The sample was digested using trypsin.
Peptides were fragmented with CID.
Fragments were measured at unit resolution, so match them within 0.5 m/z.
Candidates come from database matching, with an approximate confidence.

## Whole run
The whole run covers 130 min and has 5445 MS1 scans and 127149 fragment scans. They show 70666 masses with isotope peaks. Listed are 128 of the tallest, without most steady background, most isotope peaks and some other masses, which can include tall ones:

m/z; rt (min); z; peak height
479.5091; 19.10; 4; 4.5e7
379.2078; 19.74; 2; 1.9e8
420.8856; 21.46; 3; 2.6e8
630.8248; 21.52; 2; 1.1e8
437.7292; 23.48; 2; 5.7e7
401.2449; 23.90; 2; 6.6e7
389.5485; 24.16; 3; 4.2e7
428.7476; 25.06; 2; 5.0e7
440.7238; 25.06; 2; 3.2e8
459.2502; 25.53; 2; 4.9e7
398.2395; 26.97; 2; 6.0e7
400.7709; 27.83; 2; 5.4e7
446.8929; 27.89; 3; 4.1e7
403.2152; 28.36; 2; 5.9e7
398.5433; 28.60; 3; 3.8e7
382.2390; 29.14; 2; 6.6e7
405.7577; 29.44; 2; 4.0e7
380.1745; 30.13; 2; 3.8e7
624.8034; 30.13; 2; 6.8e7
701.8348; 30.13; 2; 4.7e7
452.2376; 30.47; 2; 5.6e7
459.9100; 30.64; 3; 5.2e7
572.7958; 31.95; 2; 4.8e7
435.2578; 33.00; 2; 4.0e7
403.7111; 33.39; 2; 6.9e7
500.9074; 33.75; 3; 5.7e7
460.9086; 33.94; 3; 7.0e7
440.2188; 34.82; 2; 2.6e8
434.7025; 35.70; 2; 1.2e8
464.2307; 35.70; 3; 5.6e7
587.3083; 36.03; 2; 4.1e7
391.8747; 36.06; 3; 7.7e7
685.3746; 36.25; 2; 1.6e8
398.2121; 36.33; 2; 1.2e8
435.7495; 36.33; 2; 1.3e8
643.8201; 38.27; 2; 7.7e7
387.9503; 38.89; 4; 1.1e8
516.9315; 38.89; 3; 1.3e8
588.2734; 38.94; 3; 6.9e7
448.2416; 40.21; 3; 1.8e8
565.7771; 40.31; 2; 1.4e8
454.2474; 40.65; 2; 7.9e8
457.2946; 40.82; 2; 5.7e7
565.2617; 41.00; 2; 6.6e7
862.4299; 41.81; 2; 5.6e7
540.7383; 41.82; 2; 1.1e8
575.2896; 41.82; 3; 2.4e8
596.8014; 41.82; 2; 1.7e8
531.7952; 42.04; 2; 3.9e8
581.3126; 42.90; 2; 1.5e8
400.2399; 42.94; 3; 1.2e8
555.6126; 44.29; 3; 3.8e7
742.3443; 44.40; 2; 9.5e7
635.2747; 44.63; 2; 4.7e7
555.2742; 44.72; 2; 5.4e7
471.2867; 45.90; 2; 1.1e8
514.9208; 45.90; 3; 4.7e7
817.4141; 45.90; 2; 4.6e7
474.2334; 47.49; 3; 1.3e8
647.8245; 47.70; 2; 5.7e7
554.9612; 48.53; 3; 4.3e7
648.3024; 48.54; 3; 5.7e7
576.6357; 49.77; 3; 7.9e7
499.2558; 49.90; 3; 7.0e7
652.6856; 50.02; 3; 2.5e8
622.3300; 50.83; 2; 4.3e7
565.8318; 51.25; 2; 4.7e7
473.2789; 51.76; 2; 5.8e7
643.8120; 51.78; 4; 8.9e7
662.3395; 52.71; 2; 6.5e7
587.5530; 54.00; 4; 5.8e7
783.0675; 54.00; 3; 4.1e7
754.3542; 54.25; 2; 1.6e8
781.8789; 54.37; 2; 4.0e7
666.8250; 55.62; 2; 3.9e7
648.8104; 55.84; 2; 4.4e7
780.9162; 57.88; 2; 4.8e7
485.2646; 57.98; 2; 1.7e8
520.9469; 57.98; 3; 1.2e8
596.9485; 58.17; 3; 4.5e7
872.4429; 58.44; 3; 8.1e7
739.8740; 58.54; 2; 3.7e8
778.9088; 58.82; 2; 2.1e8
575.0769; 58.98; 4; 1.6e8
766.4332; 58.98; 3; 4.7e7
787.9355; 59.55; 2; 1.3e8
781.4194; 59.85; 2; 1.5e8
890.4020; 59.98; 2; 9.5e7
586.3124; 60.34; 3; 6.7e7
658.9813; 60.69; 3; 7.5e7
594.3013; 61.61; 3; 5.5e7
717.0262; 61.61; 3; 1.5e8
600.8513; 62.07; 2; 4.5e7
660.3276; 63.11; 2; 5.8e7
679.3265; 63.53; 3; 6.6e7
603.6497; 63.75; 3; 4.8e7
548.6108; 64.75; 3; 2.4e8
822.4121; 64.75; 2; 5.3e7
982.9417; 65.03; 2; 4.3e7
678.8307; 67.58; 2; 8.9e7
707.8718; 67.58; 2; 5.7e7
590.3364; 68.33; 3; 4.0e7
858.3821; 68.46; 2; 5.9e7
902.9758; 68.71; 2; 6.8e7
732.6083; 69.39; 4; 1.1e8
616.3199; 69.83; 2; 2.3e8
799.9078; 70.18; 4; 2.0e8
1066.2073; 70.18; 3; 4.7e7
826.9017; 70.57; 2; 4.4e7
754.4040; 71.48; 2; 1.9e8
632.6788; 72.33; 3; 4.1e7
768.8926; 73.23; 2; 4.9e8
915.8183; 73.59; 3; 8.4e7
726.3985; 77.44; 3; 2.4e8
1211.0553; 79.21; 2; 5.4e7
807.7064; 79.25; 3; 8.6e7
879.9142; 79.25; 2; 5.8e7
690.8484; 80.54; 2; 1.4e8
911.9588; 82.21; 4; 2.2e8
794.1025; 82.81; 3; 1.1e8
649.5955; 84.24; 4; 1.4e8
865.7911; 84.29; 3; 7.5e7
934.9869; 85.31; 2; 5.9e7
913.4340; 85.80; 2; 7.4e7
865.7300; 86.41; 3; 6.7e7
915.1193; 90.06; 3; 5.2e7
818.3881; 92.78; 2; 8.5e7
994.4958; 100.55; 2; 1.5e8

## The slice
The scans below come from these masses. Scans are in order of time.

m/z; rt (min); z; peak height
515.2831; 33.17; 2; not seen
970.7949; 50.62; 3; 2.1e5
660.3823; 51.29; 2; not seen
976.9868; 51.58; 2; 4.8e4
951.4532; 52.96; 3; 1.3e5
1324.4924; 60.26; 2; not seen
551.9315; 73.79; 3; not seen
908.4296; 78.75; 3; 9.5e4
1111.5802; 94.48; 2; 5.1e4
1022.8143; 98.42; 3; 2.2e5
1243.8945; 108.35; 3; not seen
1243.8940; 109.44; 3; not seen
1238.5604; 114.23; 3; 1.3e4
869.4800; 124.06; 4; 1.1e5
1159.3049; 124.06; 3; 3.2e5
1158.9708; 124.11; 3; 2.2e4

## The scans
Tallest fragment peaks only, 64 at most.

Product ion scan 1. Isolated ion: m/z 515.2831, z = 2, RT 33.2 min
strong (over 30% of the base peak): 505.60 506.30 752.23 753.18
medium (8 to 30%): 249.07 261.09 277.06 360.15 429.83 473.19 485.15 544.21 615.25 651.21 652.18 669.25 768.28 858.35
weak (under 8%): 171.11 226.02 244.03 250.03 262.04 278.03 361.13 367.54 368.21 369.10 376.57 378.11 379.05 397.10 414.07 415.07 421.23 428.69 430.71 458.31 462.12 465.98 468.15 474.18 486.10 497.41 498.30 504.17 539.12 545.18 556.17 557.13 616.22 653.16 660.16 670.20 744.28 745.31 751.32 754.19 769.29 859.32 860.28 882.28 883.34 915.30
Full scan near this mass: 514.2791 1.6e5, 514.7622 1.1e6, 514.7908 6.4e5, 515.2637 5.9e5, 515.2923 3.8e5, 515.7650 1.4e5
Peptide call: GLN[Deamidated]EAAIVNK 50% / GLNEAAIVN[Deamidated]K 20% / GLNEAAIVNK with an M+1 precursor 20%
Assignments for the leading candidate:
171.11: b2
244.03: y2-NH3
261.09: y2
360.15: y3
361.13: y3 isotope
397.10: b4-H2O
468.15: b5-H2O
473.19: y4
474.18: y4 isotope
486.10: b5
506.30: precursor-H2O^2+
539.12: b6-H2O
544.21: y5
545.18: y5 isotope
615.25: y6
616.22: y6 isotope
652.18: b7-H2O
744.28: y7
751.32: b8-H2O
752.23: b8-NH3
753.18: b8-NH3 isotope

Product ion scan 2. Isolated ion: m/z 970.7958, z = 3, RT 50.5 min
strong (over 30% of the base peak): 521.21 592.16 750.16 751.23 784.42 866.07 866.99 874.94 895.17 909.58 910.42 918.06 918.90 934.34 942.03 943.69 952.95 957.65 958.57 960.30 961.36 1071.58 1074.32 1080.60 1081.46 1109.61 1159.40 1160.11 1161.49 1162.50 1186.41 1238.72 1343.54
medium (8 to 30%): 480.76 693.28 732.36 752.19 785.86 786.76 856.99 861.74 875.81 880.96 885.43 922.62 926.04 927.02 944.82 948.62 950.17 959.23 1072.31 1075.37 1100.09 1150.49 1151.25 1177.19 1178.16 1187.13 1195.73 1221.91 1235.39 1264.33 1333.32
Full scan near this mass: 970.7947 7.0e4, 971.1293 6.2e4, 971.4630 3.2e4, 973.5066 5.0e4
Peptide call: ILQTDLSHSGQYSC[Carbamidomethyl]SASNPLGTASSTAR with an M+1 precursor 70% / ILQTDLSHSGQYSC[Carbamidomethyl]SASN[Deamidated]PLGTASSTAR 20%
Assignments for the leading candidate:
480.76: y10^2+
521.21: y5
592.16: y6
693.28: y7
750.16: y8
751.23: y8 isotope
786.76: b14-H2O^2+
874.94: b16^2+
895.17: y26^3+
918.90: b17^2+
957.65: y19^2+
960.30: y10
961.36: y10 isotope
1074.32: y11
1075.37: y11 isotope
1080.60: b20^2+
1100.09: b21-H2O^2+
1150.49: b22-H2O^2+
1159.40: b22^2+
1161.49: y12
1238.72: b24^2+
1343.54: b12

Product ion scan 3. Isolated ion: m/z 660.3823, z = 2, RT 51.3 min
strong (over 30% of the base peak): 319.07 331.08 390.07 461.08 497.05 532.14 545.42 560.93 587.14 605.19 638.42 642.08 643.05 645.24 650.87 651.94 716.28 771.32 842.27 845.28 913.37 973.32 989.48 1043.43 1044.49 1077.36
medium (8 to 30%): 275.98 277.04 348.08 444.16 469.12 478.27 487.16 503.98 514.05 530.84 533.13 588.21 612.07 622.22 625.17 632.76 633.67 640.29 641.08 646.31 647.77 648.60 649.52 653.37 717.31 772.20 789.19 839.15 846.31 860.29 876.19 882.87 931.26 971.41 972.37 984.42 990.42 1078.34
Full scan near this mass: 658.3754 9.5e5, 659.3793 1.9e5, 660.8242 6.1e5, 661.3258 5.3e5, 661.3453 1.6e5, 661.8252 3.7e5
Peptide call: not identified

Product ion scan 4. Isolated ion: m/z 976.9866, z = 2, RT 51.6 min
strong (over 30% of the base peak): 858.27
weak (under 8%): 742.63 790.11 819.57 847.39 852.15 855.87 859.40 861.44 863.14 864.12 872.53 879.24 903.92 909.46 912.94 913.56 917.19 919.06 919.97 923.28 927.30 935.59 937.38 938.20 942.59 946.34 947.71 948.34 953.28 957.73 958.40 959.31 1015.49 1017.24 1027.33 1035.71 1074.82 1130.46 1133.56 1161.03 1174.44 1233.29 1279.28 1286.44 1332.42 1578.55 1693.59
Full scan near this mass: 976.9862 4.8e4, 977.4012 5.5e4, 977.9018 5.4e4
Peptide call: DTQLHLDDALRGQDDLK 45% / DTQLHLDDAIRGQDDLK 45%
Assignments for the leading candidate:
847.39: b15^2+
903.92: b16^2+
1015.49: y9

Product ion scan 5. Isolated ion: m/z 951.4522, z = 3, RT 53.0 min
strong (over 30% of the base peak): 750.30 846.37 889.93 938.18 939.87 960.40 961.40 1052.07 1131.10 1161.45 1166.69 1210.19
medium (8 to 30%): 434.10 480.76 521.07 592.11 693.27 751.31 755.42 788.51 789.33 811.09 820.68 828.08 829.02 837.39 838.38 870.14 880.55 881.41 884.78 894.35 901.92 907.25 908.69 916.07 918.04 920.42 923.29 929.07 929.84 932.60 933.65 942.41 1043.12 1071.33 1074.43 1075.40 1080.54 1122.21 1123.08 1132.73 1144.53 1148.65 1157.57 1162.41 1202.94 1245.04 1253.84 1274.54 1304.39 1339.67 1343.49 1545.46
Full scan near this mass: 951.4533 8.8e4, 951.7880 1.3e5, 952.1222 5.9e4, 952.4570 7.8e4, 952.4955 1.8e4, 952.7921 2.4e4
Peptide call: ILQTDLSHSGQYSCSASNPLGTASSTAR 99%
Assignments:
434.10: y4
480.76: y10^2+
521.07: y5
592.11: y6
693.27: y7
750.30: y8
751.31: y8 isotope
755.42: y16^2+
811.09: b15^2+
846.37: b16^2+
889.93: b17^2+
920.42: y19-H2O^2+
942.41: y10-H2O
960.40: y10
961.40: y10 isotope
1043.12: b20-H2O^2+
1052.07: b20^2+
1074.43: y11
1075.40: y11 isotope
1080.54: b21^2+
1131.10: b22^2+
1157.57: b23-H2O^2+
1161.45: y12
1162.41: y12 isotope
1166.69: b23^2+
1210.19: b24^2+
1339.67: b27^2+
1343.49: b12

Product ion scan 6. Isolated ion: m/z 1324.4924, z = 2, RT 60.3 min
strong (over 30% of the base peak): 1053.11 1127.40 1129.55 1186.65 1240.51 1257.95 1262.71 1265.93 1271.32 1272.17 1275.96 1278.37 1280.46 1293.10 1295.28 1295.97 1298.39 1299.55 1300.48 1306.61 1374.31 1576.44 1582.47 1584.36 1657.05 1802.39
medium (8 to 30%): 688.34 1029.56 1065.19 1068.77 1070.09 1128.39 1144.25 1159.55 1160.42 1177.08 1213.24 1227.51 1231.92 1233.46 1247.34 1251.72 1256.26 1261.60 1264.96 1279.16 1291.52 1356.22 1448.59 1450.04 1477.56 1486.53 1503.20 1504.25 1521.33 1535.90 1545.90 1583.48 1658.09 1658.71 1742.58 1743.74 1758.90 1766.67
Peptide call: DC[Carbamidomethyl]PQEC[Carbamidomethyl]DC[Carbamidomethyl]PPN[Deamidated]FPTAMYC[Carbamidomethyl]DNR 45% / DC[Carbamidomethyl]PQEC[Carbamidomethyl]DC[Carbamidomethyl]PPNFPTAMYC[Carbamidomethyl]DNR with an M+1 precursor 10%
Assignments for the leading candidate:
1065.19: b8
1127.40: y9
1128.39: y9 isotope
1144.25: b9-H2O
1374.31: b11
1486.53: y12
1521.33: b12
1743.74: y14

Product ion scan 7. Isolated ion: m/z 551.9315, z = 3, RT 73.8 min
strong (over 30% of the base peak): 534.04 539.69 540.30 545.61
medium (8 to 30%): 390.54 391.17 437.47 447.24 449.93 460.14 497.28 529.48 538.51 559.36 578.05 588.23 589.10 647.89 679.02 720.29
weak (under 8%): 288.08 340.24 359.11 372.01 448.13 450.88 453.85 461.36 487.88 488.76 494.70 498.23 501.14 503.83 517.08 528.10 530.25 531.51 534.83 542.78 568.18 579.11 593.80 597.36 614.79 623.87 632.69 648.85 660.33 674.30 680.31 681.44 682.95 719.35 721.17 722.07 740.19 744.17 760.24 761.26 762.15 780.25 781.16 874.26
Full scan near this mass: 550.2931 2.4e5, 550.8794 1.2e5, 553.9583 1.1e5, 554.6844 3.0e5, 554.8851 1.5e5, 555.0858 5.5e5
Peptide call: Q[Deamidated]FLEELLTTQC[Carbamidomethyl]DR 98%
Assignments:
390.54: y6^2+
437.47: b7^2+
447.24: y7^2+
449.93: y3
529.48: b9-H2O^2+
538.51: b9^2+
545.61: precursor-H2O^3+
578.05: y4
647.89: b5
648.85: b5 isotope
679.02: y5
761.26: b6
762.15: b6 isotope
780.25: y6
874.26: b7

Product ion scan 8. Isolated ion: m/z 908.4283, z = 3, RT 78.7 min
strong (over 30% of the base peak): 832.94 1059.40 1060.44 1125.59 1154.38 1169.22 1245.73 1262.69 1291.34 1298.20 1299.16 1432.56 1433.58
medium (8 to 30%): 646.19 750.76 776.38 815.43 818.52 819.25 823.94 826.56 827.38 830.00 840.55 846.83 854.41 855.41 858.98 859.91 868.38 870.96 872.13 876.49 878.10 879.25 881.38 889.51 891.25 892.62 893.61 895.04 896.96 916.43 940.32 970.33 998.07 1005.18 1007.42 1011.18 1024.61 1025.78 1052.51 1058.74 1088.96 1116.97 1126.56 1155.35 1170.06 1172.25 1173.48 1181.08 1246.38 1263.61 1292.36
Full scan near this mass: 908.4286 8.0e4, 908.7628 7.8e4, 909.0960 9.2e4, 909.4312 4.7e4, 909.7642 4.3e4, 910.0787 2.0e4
Peptide call: KAYEDAAEEFHPYIPFFATFDSK 99%
Assignments:
646.19: b11^2+
776.38: b13^2+ or y13-H2O^2+
815.43: y7
832.94: b14^2+
858.98: y14^2+
878.10: b8
881.38: b15^2+
1007.42: b9
1059.40: y9
1060.44: y9 isotope
1154.38: b10
1155.35: b10 isotope
1181.08: y20^2+
1245.73: b21^2+
1262.69: y21^2+
1291.34: b11
1292.36: b11 isotope
1298.20: y22^2+
1432.56: y12
1433.58: y12 isotope

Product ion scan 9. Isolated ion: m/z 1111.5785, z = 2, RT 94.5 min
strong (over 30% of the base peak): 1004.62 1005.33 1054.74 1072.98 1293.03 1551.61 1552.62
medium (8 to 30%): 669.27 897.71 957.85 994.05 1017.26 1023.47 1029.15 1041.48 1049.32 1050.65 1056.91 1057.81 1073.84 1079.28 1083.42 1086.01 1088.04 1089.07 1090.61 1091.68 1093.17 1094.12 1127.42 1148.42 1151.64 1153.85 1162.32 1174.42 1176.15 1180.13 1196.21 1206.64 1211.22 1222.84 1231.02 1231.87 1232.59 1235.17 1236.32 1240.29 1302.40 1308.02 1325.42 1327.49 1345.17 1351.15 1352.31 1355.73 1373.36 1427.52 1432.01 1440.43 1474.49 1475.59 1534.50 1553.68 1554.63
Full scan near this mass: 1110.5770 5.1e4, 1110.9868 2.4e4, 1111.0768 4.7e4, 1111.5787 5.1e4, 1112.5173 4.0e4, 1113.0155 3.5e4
Peptide call: no confident match

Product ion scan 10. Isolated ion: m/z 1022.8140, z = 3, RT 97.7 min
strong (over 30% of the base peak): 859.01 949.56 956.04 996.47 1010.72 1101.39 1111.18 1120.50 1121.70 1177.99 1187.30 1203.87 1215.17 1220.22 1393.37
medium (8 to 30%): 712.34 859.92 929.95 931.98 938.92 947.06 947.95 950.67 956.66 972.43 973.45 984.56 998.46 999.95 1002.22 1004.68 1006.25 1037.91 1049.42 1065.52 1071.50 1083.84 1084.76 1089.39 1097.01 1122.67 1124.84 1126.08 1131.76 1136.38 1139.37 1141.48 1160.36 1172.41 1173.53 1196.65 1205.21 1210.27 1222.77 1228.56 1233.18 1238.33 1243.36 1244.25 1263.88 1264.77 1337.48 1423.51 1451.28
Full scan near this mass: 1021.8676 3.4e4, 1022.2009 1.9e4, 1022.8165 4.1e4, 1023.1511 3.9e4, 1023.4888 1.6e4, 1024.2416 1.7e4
Peptide call: N[Deamidated]EELDAMM[Oxidation]KEASGPINFTVFLTMFGEK 40% / N[Deamidated]EELDAM[Oxidation]MKEASGPINFTVFLTMFGEK 20%
Assignments for the leading candidate:
712.34: y6 or b13^2+
929.95: y17^2+
947.95: b17^2+
972.43: y8
998.46: b18^2+
1071.50: y9
1121.70: b20^2+
1172.41: y10
1177.99: b21^2+
1228.56: b22^2+
1233.18: y22^2+
1423.51: b13

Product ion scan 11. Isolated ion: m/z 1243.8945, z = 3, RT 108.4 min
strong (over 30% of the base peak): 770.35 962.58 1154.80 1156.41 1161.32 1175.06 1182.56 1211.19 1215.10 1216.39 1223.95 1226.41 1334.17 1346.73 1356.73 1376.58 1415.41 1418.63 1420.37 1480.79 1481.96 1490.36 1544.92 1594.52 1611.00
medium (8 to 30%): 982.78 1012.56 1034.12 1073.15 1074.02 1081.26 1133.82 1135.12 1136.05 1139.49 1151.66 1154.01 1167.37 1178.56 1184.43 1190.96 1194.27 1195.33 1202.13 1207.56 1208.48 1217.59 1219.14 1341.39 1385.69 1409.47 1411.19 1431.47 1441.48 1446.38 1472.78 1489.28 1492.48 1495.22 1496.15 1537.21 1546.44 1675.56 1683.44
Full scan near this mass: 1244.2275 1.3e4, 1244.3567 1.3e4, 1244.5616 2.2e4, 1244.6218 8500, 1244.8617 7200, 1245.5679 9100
Peptide call: FMLNGALTIGTMDGANVEM[Oxidation]AEEAGEEN[Deamidated]FFIFGMR 20% / FMLNGALTIGTM[Oxidation]DGANVEMAEEAGEEN[Deamidated]FFIFGMR 15% / FM[Oxidation]LN[Deamidated]GALTIGTMDGANVEMAEEAGEENFFIFGMR 10% / FM[Oxidation]LNGALTIGTMDGANVEMAEEAGEEN[Deamidated]FFIFGMR 10%
Assignments for the leading candidate:
770.35: y6
1012.56: y17^2+
1154.80: y20^2+
1156.41: b22^2+
1161.32: y9
1356.73: y24^2+
1418.63: y12
1441.48: y26^2+
1480.79: b28^2+
1492.48: y27^2+
1611.00: b30^2+

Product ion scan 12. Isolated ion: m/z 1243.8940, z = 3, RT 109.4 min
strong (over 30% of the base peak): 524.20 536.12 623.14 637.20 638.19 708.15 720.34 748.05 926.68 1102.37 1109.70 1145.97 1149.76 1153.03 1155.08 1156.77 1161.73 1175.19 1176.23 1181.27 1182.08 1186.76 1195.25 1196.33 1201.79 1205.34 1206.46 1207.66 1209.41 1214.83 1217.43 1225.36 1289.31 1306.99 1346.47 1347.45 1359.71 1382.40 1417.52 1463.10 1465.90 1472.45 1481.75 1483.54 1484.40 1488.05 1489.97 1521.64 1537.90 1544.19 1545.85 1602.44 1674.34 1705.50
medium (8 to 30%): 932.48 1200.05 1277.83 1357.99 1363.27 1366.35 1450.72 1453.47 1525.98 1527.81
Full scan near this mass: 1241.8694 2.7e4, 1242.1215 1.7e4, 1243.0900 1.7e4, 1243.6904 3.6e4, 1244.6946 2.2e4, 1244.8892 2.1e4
Peptide call: FMLN[Deamidated]GALTIGTM[Oxidation]DGANVEMAEEAGEENFFIFGMR 20% / FM[Oxidation]LN[Deamidated]GALTIGTMDGANVEMAEEAGEENFFIFGMR 15% / FMLNGALTIGTM[Oxidation]DGANVEMAEEAGEENFFIFGMR with an M+1 precursor 10% / FMLN[Deamidated]GALTIGTMDGANVEM[Oxidation]AEEAGEENFFIFGMR 5%
Assignments for the leading candidate:
623.14: y5
926.68: b18^2+
1145.97: y20^2+
1156.77: b22^2+
1289.31: y10
1346.47: y11
1347.45: y11 isotope
1382.40: b13
1417.52: y12

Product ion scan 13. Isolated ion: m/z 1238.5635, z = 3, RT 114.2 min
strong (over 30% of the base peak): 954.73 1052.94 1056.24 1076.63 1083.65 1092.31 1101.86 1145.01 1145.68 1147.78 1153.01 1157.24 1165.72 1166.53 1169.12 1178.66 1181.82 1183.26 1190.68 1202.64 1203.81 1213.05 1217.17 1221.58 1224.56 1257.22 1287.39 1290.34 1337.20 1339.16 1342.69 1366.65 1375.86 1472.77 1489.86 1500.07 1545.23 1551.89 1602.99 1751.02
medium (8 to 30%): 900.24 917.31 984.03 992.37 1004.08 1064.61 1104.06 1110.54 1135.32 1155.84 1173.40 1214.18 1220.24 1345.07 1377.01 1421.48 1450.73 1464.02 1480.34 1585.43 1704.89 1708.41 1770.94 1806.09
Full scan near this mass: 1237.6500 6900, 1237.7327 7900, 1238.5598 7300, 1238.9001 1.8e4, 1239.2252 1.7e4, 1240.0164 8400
Peptide call: FMLN[Deamidated]GALTIGTMDGANVEMAEEAGEENFFIFGMR 30% / FMLNGALTIGTMDGANVEMAEEAGEENFFIFGMR with an M+1 precursor 10%
Assignments for the leading candidate:
917.31: y7
1004.08: y17^2+
1110.54: y19^2+
1213.05: b24^2+
1366.65: b13
1472.77: b28^2+
1602.99: b30^2+
1704.89: b32^2+

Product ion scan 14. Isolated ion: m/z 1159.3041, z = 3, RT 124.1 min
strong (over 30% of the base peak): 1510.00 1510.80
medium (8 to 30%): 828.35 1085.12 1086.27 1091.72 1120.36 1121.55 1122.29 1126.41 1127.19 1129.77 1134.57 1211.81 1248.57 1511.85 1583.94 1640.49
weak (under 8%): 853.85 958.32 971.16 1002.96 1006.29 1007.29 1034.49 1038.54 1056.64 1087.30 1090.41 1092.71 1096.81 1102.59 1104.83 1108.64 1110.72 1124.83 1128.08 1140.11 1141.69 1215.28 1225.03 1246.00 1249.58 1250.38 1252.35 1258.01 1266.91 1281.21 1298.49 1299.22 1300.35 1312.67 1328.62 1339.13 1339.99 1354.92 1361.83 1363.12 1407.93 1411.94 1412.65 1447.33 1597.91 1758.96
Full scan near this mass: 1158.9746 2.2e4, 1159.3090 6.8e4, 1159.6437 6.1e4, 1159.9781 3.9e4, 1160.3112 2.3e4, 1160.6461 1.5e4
Peptide call: VPLFPVFDLSYFIVSIIYLKYEPGAVELSR with an M+1 precursor 35%
Assignments:
828.35: y8
1120.36: y10
1248.57: y11
1249.58: y11 isotope
1361.83: y12
1510.00: y26^2+

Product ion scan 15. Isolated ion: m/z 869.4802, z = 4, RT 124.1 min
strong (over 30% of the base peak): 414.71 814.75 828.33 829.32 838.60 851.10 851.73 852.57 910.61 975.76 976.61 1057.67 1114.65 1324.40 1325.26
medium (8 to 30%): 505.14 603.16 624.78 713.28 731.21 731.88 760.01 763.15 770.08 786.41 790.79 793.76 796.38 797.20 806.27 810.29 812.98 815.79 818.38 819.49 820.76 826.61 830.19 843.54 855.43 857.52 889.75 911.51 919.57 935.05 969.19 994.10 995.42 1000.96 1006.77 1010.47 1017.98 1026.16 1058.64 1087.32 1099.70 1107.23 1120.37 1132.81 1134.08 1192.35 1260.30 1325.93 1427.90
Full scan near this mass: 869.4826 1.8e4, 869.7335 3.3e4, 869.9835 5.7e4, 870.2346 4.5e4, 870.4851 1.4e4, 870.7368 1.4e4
Peptide call: VPLFPVFDLSYFIVSIIYLKYEPGAVELSR 45% / VPLFPVFDLSYFIVSILYLKYEPGAVELSR 45%
Assignments for the leading candidate:
414.71: y8^2+
603.16: y5
731.21: y7
763.15: y13^2+
819.49: y14^2+ or b14^2+
828.33: y8
829.32: y8 isotope
910.61: b16-H2O^2+ or y16-H2O^2+
919.57: y16^2+ or b16^2+
969.19: y17^2+
975.76: b17^2+
1010.47: b9-H2O
1057.67: b18^2+
1324.40: b22^2+
1427.90: b25-H2O^2+

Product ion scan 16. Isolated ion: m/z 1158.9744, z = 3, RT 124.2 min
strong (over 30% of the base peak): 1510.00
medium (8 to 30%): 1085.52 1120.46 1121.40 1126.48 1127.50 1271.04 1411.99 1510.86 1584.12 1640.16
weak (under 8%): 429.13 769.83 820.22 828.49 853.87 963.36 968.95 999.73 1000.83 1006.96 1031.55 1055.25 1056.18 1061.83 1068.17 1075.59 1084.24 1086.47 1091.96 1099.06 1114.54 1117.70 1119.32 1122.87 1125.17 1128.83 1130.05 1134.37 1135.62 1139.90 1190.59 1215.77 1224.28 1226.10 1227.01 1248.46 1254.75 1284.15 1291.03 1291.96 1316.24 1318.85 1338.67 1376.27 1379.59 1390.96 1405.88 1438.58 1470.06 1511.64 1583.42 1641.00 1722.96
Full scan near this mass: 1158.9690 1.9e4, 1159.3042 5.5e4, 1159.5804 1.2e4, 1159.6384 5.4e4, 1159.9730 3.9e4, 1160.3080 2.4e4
Peptide call: VPLFPVFDLSYFIVSIIYLKYEPGAVELSR 45% / VPLFPVFDLSYFIVSILYLKYEPGAVELSR 45%
Assignments for the leading candidate:
828.49: y8
1099.06: y19^2+
1120.46: y10
1121.40: y10 isotope
1224.28: y21^2+
1411.99: y24^2+
1510.00: y26^2+
1583.42: y27^2+
1640.16: y28^2+

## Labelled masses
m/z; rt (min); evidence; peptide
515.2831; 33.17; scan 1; GLN[Deamidated]EAAIVNK (modification uncertain)
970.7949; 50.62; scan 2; ILQTDLSHSGQYSC[Carbamidomethyl]SASNPLGTASSTAR with an M+1 precursor (uncertain)
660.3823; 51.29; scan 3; not assigned
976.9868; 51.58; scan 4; DTQLHLDDALRGQDDLK (I or L uncertain)
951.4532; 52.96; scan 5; ILQTDLSHSGQYSCSASNPLGTASSTAR
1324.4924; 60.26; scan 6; DC[Carbamidomethyl]PQEC[Carbamidomethyl]DC[Carbamidomethyl]PPN[Deamidated]FPTAMYC[Carbamidomethyl]DNR (only a guess)
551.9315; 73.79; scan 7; Q[Deamidated]FLEELLTTQC[Carbamidomethyl]DR
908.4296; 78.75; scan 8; KAYEDAAEEFHPYIPFFATFDSK
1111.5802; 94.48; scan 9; not assigned
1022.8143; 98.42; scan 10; N[Deamidated]EELDAMM[Oxidation]KEASGPINFTVFLTMFGEK (only a guess)
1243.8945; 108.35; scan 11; FMLNGALTIGTMDGANVEM[Oxidation]AEEAGEEN[Deamidated]FFIFGMR (only a guess)
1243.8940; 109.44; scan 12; FMLN[Deamidated]GALTIGTM[Oxidation]DGANVEMAEEAGEENFFIFGMR (only a guess)
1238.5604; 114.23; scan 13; FMLN[Deamidated]GALTIGTMDGANVEMAEEAGEENFFIFGMR (only a guess)
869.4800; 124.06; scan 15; VPLFPVFDLSYFIVSIIYLKYEPGAVELSR (I or L uncertain)
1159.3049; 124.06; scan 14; VPLFPVFDLSYFIVSIIYLKYEPGAVELSR with an M+1 precursor (only a guess)
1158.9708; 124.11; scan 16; VPLFPVFDLSYFIVSIIYLKYEPGAVELSR (I or L uncertain)